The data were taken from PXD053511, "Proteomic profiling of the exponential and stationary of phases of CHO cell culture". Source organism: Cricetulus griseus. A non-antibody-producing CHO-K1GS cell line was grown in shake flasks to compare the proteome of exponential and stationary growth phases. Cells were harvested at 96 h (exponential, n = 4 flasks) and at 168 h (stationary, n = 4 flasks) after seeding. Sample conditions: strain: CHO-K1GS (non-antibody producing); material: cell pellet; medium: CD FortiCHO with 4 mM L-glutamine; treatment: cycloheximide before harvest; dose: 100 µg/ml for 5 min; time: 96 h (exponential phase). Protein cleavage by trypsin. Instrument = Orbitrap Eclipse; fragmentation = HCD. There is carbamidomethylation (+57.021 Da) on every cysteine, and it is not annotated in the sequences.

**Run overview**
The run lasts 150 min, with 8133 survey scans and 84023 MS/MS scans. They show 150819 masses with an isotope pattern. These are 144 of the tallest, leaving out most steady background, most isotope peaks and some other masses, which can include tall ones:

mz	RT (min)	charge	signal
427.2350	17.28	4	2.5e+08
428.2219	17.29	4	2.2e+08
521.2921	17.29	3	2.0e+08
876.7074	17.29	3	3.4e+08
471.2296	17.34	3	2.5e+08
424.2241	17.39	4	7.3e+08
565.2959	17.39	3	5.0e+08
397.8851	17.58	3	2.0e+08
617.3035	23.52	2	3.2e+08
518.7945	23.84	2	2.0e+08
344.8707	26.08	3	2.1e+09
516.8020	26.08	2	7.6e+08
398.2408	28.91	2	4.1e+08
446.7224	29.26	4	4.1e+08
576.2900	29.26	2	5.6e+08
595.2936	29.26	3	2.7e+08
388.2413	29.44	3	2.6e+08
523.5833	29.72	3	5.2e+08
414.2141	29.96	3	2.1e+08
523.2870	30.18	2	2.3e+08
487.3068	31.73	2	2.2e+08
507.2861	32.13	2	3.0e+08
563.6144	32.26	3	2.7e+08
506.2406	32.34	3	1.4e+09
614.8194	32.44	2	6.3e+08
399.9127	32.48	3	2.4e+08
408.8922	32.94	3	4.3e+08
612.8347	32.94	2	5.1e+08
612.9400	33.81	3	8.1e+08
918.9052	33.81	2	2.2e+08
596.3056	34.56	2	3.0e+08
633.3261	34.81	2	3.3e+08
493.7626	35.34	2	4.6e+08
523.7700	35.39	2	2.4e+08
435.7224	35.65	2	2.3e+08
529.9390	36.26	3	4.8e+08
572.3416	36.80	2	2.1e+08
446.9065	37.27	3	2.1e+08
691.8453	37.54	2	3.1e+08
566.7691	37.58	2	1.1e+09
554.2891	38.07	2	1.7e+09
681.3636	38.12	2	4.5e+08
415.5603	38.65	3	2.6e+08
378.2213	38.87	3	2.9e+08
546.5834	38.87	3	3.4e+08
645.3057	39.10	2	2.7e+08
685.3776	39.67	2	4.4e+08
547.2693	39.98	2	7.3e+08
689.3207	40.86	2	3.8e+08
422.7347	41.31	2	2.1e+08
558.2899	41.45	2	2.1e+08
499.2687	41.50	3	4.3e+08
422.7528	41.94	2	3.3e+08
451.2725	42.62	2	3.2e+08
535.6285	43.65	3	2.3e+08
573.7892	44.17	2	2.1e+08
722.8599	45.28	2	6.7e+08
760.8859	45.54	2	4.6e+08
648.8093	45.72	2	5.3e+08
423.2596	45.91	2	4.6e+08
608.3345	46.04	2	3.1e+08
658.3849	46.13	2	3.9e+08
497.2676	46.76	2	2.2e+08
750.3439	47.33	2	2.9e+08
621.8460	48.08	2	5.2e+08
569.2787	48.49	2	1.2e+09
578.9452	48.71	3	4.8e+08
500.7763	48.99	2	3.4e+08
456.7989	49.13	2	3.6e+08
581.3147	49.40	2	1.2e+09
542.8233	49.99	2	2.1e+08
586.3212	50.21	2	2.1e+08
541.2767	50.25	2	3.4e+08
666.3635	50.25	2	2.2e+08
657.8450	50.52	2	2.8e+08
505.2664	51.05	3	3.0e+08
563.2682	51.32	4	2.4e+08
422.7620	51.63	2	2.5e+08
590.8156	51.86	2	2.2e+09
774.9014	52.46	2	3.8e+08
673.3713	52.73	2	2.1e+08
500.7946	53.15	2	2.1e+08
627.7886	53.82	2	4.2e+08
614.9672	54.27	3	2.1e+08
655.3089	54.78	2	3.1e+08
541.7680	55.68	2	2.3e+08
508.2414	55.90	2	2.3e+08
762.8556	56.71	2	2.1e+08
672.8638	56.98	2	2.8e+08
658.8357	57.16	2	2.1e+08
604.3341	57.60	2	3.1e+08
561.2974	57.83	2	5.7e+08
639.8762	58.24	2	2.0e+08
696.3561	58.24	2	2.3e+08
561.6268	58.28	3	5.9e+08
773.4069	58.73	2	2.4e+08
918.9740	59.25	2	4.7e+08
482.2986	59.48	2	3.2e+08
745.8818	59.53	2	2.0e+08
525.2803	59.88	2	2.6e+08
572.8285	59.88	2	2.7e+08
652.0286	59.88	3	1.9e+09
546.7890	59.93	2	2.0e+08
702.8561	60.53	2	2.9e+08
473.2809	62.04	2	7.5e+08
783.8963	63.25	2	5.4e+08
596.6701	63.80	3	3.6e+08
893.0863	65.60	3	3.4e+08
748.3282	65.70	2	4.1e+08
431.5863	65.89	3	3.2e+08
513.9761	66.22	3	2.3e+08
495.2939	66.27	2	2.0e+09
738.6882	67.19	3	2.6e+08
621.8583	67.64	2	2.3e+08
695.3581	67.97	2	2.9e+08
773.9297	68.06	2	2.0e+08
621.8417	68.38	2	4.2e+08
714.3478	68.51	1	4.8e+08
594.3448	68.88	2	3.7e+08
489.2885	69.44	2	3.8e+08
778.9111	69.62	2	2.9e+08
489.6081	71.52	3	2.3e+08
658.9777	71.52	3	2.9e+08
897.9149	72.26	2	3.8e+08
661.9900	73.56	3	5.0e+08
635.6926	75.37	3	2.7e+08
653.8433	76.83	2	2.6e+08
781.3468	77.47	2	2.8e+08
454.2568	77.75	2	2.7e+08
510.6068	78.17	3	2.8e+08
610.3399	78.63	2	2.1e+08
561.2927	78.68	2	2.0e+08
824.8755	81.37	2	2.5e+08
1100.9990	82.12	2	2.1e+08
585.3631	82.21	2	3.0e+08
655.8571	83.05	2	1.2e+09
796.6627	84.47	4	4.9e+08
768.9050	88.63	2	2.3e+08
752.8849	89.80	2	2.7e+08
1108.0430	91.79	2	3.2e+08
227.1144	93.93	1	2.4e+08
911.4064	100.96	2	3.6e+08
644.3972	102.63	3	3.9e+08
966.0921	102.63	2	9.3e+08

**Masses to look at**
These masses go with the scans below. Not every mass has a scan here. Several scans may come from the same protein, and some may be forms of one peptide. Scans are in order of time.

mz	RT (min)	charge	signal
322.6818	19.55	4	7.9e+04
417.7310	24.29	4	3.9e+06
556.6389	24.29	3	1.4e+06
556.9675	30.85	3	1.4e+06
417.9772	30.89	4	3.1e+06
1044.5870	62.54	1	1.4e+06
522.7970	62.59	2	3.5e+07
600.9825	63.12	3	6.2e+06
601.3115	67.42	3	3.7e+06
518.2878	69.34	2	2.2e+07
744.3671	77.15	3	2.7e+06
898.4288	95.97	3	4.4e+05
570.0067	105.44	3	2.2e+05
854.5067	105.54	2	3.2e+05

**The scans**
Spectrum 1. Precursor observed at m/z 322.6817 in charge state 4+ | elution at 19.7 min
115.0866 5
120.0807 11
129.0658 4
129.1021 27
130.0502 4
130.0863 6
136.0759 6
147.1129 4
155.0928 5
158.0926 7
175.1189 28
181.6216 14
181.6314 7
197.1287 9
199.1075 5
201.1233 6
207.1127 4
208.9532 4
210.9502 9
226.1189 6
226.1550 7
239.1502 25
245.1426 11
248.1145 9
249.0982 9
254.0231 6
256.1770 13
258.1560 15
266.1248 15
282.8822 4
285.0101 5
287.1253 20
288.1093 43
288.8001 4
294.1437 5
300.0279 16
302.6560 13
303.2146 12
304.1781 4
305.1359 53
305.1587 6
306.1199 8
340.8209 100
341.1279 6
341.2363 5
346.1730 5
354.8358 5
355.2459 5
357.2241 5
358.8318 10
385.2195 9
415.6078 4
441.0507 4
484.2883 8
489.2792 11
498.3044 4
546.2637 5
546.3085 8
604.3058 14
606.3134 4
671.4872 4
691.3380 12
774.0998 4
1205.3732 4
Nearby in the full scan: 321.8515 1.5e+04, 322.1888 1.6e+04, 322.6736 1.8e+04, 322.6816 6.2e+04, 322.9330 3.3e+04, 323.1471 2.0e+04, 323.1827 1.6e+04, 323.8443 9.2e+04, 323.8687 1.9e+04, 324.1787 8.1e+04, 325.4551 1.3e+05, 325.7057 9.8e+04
Peptide: no reliable match

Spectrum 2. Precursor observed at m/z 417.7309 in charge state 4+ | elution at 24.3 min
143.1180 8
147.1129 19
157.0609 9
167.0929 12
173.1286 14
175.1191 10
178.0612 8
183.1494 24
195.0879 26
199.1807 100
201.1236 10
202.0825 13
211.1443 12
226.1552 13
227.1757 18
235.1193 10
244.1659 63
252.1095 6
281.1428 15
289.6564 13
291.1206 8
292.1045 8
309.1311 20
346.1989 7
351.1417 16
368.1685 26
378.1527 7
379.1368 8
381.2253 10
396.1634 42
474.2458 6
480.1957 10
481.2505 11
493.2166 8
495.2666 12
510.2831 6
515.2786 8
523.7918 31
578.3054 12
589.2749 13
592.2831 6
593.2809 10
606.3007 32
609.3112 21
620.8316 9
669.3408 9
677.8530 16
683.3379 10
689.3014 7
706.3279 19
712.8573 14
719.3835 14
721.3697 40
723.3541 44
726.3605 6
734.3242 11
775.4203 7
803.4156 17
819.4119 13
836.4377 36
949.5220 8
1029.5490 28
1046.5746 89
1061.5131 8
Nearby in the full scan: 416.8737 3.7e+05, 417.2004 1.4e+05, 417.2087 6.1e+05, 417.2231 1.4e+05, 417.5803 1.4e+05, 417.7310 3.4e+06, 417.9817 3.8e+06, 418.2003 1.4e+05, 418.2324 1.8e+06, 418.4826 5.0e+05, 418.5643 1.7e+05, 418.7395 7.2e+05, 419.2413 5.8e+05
Peptide: LLSNGHPILNNNHPK (prob. 0.99)
Peak annotations: 147.1129 (y1) | 167.0929 (internal GH-28) | 173.1286 (internal LS-28) | 183.1494 (internal PI-28) | 195.0879 (internal GH) | 199.1807 (a2) | 201.1236 (internal LS) | 202.0825 (internal SN) | 211.1443 (internal PI) | 226.1552 (y2-18) | 227.1757 (b2) | 235.1193 (internal HP) | 244.1659 (y2) | 252.1095 (internal NH) | 309.1311 (internal NGH) | 381.2253 (y3) | 396.1634 (internal SNGH) | 480.1957 (internal NNNH) | 481.2505 (y13^3) | 495.2666 (y4) | 515.2786 (y9-17^2) | 523.7918 (y9^2) | 592.2831 (y5-17) | 609.3112 (y5) | 620.8316 (y11^2) | 669.3408 (y12-17^2) | 677.8530 (y12^2) | 706.3279 (y6-17) | 712.8573 (y13-17^2) | 719.3835 (b7) | 721.3697 (y13^2) | 723.3541 (y6) | 819.4119 (y7-17) | 836.4377 (y7) | 949.5220 (y8) | 1029.5490 (y9-17) | 1046.5746 (y9)

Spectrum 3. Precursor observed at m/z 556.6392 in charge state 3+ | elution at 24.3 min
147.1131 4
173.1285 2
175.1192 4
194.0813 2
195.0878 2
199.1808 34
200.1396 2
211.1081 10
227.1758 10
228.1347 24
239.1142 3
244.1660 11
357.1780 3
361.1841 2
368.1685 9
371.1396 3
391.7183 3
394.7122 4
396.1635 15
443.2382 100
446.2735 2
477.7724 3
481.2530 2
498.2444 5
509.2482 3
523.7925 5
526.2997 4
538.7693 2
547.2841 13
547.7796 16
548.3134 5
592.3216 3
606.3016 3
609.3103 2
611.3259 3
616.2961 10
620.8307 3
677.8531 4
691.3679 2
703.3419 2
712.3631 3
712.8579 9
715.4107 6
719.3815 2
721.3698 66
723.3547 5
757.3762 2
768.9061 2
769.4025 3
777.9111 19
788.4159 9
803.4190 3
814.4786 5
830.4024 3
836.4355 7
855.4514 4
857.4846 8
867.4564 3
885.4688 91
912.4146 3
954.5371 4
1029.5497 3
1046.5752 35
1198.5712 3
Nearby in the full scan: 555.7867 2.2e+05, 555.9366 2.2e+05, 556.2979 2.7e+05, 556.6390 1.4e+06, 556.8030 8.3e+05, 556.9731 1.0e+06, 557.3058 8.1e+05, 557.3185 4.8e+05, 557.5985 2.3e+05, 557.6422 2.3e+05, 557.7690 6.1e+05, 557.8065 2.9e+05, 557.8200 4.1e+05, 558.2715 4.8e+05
Same neutral mass as scan 2, at another charge and at about the same time. The peaks in common include that scan's y5, y6, y7, y9, y9^2, y11^2, y12^2 and y13^2.
Peptide: LLSNGHPILNNNHPK (prob. 0.99)
Peak annotations: 147.1131 (y1) | 199.1808 (a2) | 227.1758 (b2) | 244.1660 (y2) | 396.1635 (internal SNGH) | 523.7925 (y9^2) | 592.3216 (y10^2) | 609.3103 (y5) | 620.8307 (y11^2) | 677.8531 (y12^2) | 712.3631 (y13-18^2) | 712.8579 (y13-17^2) | 719.3815 (b7) | 721.3698 (y13^2) | 723.3547 (y6) | 768.9061 (y14-18^2) | 769.4025 (y14-17^2) | 777.9111 (y14^2) | 836.4355 (y7) | 1029.5497 (y9-17) | 1046.5752 (y9)

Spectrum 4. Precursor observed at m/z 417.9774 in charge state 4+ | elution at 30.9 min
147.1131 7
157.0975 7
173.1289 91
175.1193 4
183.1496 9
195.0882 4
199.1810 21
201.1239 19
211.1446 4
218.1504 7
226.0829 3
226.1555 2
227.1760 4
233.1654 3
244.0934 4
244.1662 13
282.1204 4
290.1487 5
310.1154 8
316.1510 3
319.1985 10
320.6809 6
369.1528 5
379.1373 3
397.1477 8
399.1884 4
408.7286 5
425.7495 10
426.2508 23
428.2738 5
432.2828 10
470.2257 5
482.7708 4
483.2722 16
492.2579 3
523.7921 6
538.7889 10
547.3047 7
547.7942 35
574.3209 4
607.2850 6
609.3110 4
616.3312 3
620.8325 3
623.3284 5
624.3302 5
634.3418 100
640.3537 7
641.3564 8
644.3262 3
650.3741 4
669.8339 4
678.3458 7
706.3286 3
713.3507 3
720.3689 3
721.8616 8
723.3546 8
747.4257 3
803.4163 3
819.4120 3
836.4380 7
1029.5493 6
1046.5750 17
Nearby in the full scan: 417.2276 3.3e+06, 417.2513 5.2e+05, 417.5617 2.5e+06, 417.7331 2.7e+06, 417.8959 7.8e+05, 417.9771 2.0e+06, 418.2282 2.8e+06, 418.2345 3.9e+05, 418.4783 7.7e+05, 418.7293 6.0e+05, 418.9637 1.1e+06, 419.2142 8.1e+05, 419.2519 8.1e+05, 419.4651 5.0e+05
Against scan 3, this peptide measures about 0.98 Da heavier. The peaks in common include that scan's y1, y2, y5, y6, y7, y9, y9^2 and y11^2. Shifted by that mass, divided by the ion's charge: scan 3's b7 to 720.3689, y12^2 to 678.3458, y13^2 to 721.8616.
Peptide: LLSN(deam)GHPILNNNHPK (prob. 0.98)
Peak annotations: 147.1131 (y1) | 199.1810 (a2) | 226.1555 (y2-18) | 227.1760 (b2) | 244.1662 (y2) | 310.1154 (internal N(deam)GH) | 316.1510 (internal LSN(deam)) | 397.1477 (internal SN(deam)GH) | 523.7921 (y9^2) | 609.3110 (y5) | 620.8325 (y11^2) | 669.8339 (y12-17^2) | 678.3458 (y12^2) | 706.3286 (y6-17) | 713.3507 (y13-17^2) | 720.3689 (b7) | 721.8616 (y13^2) | 723.3546 (y6) | 819.4120 (y7-17) | 836.4380 (y7) | 1029.5493 (y9-17) | 1046.5750 (y9)

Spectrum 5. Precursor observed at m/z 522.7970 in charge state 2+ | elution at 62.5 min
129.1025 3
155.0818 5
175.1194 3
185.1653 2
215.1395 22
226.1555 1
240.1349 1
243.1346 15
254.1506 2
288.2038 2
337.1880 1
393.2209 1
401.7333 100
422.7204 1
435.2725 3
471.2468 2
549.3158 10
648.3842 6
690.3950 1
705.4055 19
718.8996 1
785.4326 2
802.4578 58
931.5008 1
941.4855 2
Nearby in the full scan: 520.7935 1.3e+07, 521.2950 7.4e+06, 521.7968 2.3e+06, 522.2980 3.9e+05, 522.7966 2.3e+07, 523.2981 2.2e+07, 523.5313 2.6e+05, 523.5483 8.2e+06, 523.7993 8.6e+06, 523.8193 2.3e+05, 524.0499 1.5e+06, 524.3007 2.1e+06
Peptide: IEPGVNFLR (prob. 0.99)
Peak annotations: 155.0818 (internal PG) | 175.1194 (y1) | 215.1395 (a2) | 243.1346 (b2) | 254.1506 (internal PGV) | 288.2038 (y2) | 393.2209 (y7-17^2) | 401.7333 (y7^2) | 435.2725 (y3) | 549.3158 (y4) | 648.3842 (y5) | 705.4055 (y6) | 785.4326 (y7-17) | 802.4578 (y7) | 931.5008 (y8)

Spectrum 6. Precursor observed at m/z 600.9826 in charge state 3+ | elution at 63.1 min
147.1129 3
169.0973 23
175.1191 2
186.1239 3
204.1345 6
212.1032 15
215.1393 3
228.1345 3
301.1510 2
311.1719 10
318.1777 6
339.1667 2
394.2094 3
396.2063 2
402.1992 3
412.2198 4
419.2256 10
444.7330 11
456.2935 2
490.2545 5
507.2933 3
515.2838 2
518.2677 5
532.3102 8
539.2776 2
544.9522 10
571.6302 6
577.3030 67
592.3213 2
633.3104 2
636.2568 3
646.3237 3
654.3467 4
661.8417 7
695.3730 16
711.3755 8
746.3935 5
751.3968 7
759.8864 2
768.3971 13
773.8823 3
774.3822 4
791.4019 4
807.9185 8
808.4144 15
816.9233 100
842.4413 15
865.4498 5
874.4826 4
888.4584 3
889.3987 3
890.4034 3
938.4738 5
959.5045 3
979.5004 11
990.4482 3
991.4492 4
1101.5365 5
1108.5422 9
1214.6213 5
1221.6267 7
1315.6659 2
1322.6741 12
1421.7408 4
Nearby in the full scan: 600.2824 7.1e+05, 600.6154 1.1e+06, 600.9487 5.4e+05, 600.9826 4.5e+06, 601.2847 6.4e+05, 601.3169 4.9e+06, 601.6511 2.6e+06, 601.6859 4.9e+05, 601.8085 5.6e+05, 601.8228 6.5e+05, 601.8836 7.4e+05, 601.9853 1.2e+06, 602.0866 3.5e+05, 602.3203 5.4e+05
Peptide: APPNVTLEHFYLTNGK (prob. 0.99)
Peak annotations: 147.1129 (y1) | 169.0973 (b2) | 186.1239 (y2-18) | 204.1345 (y2) | 212.1032 (internal PN) | 215.1393 (internal TL) | 301.1510 (y3-17) | 311.1719 (internal PNV) | 318.1777 (y3) | 402.1992 (y4-17) | 412.2198 (internal PNVT) | 419.2256 (y4) | 490.2545 (y8^2) | 515.2838 (y5-17) | 532.3102 (y5) | 544.9522 (y14^3) | 577.3030 (y15^3) | 654.3467 (internal PNVTLE) | 661.8417 (y11^2) | 695.3730 (y6) | 711.3755 (y12^2) | 759.8864 (y13-17^2) | 768.3971 (y13^2) | 807.9185 (y14-18^2) | 808.4144 (y14-17^2) | 816.9233 (y14^2) | 842.4413 (y7) | 865.4498 (y15^2) | 959.5045 (b9) | 979.5004 (y8) | 1108.5422 (y9) | 1221.6267 (y10) | 1322.6741 (y11) | 1421.7408 (y12)

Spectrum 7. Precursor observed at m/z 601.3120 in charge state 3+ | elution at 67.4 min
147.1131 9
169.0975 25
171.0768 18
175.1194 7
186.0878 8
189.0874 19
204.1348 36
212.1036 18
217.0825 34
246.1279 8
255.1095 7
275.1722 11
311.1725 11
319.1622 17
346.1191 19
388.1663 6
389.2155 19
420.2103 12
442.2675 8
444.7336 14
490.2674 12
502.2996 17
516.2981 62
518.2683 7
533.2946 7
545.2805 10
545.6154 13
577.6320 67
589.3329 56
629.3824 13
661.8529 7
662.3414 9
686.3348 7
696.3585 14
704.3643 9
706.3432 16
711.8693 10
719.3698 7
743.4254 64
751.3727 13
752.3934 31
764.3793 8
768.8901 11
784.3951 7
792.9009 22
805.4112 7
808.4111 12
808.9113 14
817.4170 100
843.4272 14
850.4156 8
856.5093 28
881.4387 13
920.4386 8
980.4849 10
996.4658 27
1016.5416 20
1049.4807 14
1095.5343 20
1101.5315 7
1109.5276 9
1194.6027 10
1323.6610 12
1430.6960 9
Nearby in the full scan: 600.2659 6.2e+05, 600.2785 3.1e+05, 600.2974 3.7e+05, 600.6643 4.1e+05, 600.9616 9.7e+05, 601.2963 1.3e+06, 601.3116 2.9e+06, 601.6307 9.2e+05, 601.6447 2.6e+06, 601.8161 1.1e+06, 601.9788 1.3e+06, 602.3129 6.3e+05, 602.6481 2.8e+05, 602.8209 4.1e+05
Compared with scan 6, this peptide measures about 0.99 Da heavier. Recurring here: scan 6's b2, y1 and y2. Moved by the same mass: that scan's y3 to 319.1622, y4 to 420.2103, y5 to 533.2946, y6 to 696.3585, y7 to 843.4272.
Peptide: APPNVTLEHFYLTN(deam)GK (prob. 0.99)
Peak annotations: 147.1131 (y1) | 169.0975 (b2) | 204.1348 (y2) | 311.1725 (internal PNV) | 319.1622 (y3) | 420.2103 (y4) | 533.2946 (y5) | 545.2805 (y14^3) | 545.6154 (y14^3 isotope) | 577.6320 (y15^3) | 696.3585 (y6) | 711.8693 (y12^2) | 768.8901 (y13^2) | 805.4112 (b8-17) | 808.4111 (y14-18^2) | 808.9113 (y14-17^2) | 817.4170 (y14^2) | 843.4272 (y7) | 980.4849 (y8) | 1109.5276 (y9) | 1323.6610 (y11)

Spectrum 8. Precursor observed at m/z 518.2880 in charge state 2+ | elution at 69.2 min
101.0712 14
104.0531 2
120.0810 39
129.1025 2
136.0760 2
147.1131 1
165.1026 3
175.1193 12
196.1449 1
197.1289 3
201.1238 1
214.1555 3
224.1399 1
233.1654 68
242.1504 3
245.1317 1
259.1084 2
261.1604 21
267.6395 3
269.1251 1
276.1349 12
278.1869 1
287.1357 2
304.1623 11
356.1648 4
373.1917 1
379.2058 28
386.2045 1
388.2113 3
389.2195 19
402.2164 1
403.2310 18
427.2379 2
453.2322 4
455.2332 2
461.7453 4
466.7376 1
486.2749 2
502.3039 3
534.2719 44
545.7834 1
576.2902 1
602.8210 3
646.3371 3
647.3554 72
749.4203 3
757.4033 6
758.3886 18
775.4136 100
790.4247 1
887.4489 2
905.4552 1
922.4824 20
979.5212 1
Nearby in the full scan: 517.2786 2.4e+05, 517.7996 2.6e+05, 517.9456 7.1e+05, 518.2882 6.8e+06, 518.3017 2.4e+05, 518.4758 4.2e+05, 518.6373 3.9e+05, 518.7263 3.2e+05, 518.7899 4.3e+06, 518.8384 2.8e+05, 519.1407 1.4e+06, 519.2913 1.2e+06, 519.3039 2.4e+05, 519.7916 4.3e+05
Peptide: LFQLMVER (prob. 0.99)
Peak annotations: 101.0712 (imm(Q)) | 104.0531 (imm(M)) | 120.0810 (imm(F)) | 175.1193 (y1) | 214.1555 (internal QL-28) | 233.1654 (a2) | 242.1504 (internal QL) | 245.1317 (internal LM) | 261.1604 (b2) | 267.6395 (y4^2) | 276.1349 (internal FQ) | 287.1357 (y2-17) | 304.1623 (y2) | 373.1917 (internal QLM) | 379.2058 (y6-18^2) | 386.2045 (y3-17) | 388.2113 (y6^2) | 389.2195 (b3) | 403.2310 (y3) | 453.2322 (y7-17^2) | 461.7453 (y7^2) | 502.3039 (b4) | 534.2719 (y4) | 647.3554 (y5) | 757.4033 (y6-18) | 758.3886 (y6-17) | 775.4136 (y6) | 905.4552 (y7-17) | 922.4824 (y7)

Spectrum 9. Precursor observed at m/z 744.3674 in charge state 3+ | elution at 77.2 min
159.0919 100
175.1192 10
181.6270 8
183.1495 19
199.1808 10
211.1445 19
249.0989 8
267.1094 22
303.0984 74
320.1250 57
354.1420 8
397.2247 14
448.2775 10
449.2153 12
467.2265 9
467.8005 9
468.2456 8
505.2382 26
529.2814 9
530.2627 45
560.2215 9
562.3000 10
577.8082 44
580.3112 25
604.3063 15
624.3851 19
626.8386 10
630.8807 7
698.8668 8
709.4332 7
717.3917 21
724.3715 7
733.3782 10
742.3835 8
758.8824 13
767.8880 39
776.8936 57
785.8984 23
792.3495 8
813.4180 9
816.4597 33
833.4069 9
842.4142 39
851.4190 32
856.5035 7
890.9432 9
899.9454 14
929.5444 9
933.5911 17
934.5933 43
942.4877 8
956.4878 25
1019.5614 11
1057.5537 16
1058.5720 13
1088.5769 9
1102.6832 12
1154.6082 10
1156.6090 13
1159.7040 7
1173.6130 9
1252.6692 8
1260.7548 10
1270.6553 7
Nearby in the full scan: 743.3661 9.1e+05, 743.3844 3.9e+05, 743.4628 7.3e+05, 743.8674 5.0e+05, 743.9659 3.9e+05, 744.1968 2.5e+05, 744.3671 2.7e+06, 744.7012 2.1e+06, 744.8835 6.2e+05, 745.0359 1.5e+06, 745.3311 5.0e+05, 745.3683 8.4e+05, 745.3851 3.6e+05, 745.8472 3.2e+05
Peptide: EHSLIKPYQGVGSSSMPLWD (prob. 0.99)
Peak annotations: 159.0919 (imm(W)) | 183.1495 (internal PL-28) | 211.1445 (internal PL) | 249.0989 (b2-18) | 267.1094 (b2) | 320.1250 (y2) | 354.1420 (b3) | 397.2247 (internal PLW) | 449.2153 (b4-18) | 467.2265 (b4) | 530.2627 (y4) | 562.3000 (b5-18) | 580.3112 (b5) | 626.8386 (b11^2) | 698.8668 (b13^2) | 733.3782 (b14-18^2) | 742.3835 (b14^2) | 776.8936 (b15-18^2) | 785.8984 (b15^2) | 842.4142 (b16-18^2) | 851.4190 (b16^2) | 890.9432 (b17-18^2) | 899.9454 (b17^2) | 956.4878 (b18^2) | 1252.6692 (b11)

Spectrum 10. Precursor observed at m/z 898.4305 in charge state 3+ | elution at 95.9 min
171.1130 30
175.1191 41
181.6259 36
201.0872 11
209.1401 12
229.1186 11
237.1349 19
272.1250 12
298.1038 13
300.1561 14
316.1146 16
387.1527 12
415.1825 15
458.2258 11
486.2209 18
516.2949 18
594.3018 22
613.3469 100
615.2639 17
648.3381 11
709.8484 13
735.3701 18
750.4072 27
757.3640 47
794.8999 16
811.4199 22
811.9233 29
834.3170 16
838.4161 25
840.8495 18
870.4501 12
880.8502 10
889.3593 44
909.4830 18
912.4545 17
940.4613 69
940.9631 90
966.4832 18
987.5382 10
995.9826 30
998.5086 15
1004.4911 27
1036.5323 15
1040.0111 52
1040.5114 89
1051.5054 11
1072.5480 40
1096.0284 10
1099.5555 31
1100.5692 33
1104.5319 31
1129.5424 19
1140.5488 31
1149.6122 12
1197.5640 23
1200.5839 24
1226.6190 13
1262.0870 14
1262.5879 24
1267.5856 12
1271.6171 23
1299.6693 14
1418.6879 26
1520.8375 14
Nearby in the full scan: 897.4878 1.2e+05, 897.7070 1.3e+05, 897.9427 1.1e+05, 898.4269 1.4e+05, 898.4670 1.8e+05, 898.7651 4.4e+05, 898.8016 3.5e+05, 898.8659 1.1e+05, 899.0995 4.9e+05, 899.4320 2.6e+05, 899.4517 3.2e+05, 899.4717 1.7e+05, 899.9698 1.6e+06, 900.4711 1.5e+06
Peptide: AVEDAEAQGFSGLFAAYTDHPPPFR (prob. 0.99)
Peak annotations: 171.1130 (b2) | 175.1191 (y1) | 201.0872 (internal AE) | 229.1186 (internal VE) | 272.1250 (internal AEA) | 298.1038 (internal EDA-18) | 300.1561 (b3) | 316.1146 (internal EDA) | 387.1527 (internal DAEA) | 415.1825 (b4) | 458.2258 (a5) | 486.2209 (b5) | 516.2949 (y4) | 613.3469 (y5) | 615.2639 (b6) | 709.8484 (y12^2) | 750.4072 (y6) | 794.8999 (y14^2) | 838.4161 (y15^2) | 940.4613 (y17^2) | 940.9631 (y17^2 isotope) | 966.4832 (y8) | 995.9826 (y18-17^2) | 1004.4911 (y18^2) | 1040.0111 (y19^2) | 1040.5114 (y19^2 isotope) | 1096.0284 (y20-17^2) | 1104.5319 (y20^2) | 1129.5424 (y9) | 1197.5640 (y22^2) | 1200.5839 (y10) | 1262.0870 (y23^2) | 1262.5879 (y23^2 isotope) | 1271.6171 (y11) | 1418.6879 (y12)
Probable co-eluting peptide: HVPVVYVDYPGPASLTQIYGTFNR/3 at m/z 898.47, with 237.1349 (b2) | 594.3018 (y5) | 757.3640 (y6) | 870.4501 (y7) | 909.4830 (b8) | 998.5086 (y8) | 1072.5480 (b9) | 1099.5555 (y9) | 1226.6190 (b11) | 1299.6693 (y11)

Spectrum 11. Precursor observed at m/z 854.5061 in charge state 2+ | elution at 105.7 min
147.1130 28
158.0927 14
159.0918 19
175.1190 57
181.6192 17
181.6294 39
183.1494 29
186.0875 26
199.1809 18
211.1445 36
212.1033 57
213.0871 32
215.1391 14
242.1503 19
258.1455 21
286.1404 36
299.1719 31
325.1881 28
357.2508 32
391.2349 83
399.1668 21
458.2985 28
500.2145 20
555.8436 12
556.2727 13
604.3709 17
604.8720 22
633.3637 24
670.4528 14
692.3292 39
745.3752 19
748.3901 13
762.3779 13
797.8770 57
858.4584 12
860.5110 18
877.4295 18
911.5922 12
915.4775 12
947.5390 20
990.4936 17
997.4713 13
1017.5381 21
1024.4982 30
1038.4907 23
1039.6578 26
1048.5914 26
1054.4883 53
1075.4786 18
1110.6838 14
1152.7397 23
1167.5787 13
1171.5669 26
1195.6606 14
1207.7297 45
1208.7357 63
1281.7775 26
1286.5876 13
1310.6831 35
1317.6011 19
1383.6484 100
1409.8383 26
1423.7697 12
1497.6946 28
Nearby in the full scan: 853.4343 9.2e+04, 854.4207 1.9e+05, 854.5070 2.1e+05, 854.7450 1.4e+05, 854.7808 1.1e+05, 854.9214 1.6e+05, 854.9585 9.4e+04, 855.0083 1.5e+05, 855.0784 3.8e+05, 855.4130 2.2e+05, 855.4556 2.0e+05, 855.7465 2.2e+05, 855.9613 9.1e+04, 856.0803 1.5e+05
Peptide: NALQELQQIIVTPIK (prob. 0.99)
Peak annotations: 147.1130 (y1) | 158.0927 (a2) | 186.0875 (b2) | 299.1719 (b3) | 357.2508 (y3) | 458.2985 (y4) | 556.2727 (b5) | 670.4528 (y6) | 911.5922 (y8) | 1039.6578 (y9) | 1152.7397 (y10) | 1281.7775 (y11) | 1409.8383 (y12)
Probable co-eluting peptide: IPNPDFFEDLEPFK/2 at m/z 854.42, with 211.1445 (b2) | 325.1881 (b3) | 391.2349 (y3) | 633.3637 (y5) | 748.3901 (y6) | 877.4295 (y7) | 1024.4982 (y8) | 1075.4786 (b9) | 1171.5669 (y9) | 1286.5876 (y10) | 1317.6011 (b11) | 1383.6484 (y11) | 1497.6946 (y12)

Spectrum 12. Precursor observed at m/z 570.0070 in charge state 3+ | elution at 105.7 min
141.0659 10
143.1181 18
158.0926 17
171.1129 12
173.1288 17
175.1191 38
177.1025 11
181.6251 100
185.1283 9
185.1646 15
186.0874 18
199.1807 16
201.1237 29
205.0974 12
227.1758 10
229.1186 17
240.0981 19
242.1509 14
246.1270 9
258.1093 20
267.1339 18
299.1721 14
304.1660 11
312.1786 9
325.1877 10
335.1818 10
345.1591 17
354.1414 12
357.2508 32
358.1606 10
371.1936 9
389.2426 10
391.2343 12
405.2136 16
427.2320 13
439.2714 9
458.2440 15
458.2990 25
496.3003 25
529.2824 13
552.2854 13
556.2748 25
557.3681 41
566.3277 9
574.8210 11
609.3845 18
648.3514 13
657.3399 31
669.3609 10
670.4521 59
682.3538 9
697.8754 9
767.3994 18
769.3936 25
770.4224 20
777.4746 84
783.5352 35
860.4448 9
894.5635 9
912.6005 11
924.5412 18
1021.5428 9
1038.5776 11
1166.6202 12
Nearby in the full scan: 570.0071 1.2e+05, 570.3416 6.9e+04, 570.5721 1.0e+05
The same neutral mass as scan 11, in a different charge state and at about the same time. Shared peaks include scan 11's b2, b3, b5, y3, y4 and y6.
Peptide: NALQELQQIIVTPIK (prob. 0.99)
Peak annotations: 158.0926 (a2) | 186.0874 (b2) | 299.1721 (b3) | 357.2508 (y3) | 371.1936 (internal LQE) | 427.2320 (b4) | 458.2990 (y4) | 556.2748 (b5) | 557.3681 (y5) | 669.3609 (b6) | 670.4521 (y6) | 783.5352 (y7) | 894.5635 (y8-17) | 1021.5428 (b9-17)

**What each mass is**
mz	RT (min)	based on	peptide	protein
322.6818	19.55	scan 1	unknown	-
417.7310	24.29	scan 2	LLSNGHPILNNNHPK	Ceramide synthase 2 (A0A2Z6L8P9)
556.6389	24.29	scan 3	LLSNGHPILNNNHPK	Ceramide synthase 2 (A0A2Z6L8P9)
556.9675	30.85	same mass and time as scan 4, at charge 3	LLSN(deam)GHPILNNNHPK	Ceramide synthase 2 (A0A2Z6L8P9)
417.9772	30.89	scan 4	LLSN(deam)GHPILNNNHPK	Ceramide synthase 2 (A0A2Z6L8P9)
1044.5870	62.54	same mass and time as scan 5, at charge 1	IEPGVNFLR	Lman2
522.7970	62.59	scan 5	IEPGVNFLR	Lman2
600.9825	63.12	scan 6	APPNVTLEHFYLTNGK	Ceramide synthase 2 (A0A2Z6L8P9)
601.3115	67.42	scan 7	APPNVTLEHFYLTN(deam)GK	Ceramide synthase 2 (A0A2Z6L8P9)
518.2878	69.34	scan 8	LFQLMVER	Lman2
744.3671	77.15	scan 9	EHSLIKPYQGVGSSSMPLWD	Lman2
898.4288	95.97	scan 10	AVEDAEAQGFSGLFAAYTDHPPPFR	Vps18
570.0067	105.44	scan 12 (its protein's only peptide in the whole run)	NALQELQQIIVTPIK	Protein Smaug-like 2 (G3HJD1) (rests on one peptide)
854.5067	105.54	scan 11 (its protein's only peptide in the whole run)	NALQELQQIIVTPIK	Protein Smaug-like 2 (G3HJD1) (rests on one peptide)

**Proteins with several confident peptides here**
- Scans 2, 3, 4, 6 and 7: 2 peptides of Ceramide synthase 2 (H671_1g1446, A0A2Z6L8P9). These scans cover residues 86-101 and 372-386 of its 388 residues.
- Scans 5, 8 and 9: 3 peptides of Lectin, mannose-binding 2 (Lman2, G3H177). These scans cover residues 57-76, 273-280 and 292-300 of its 356 residues.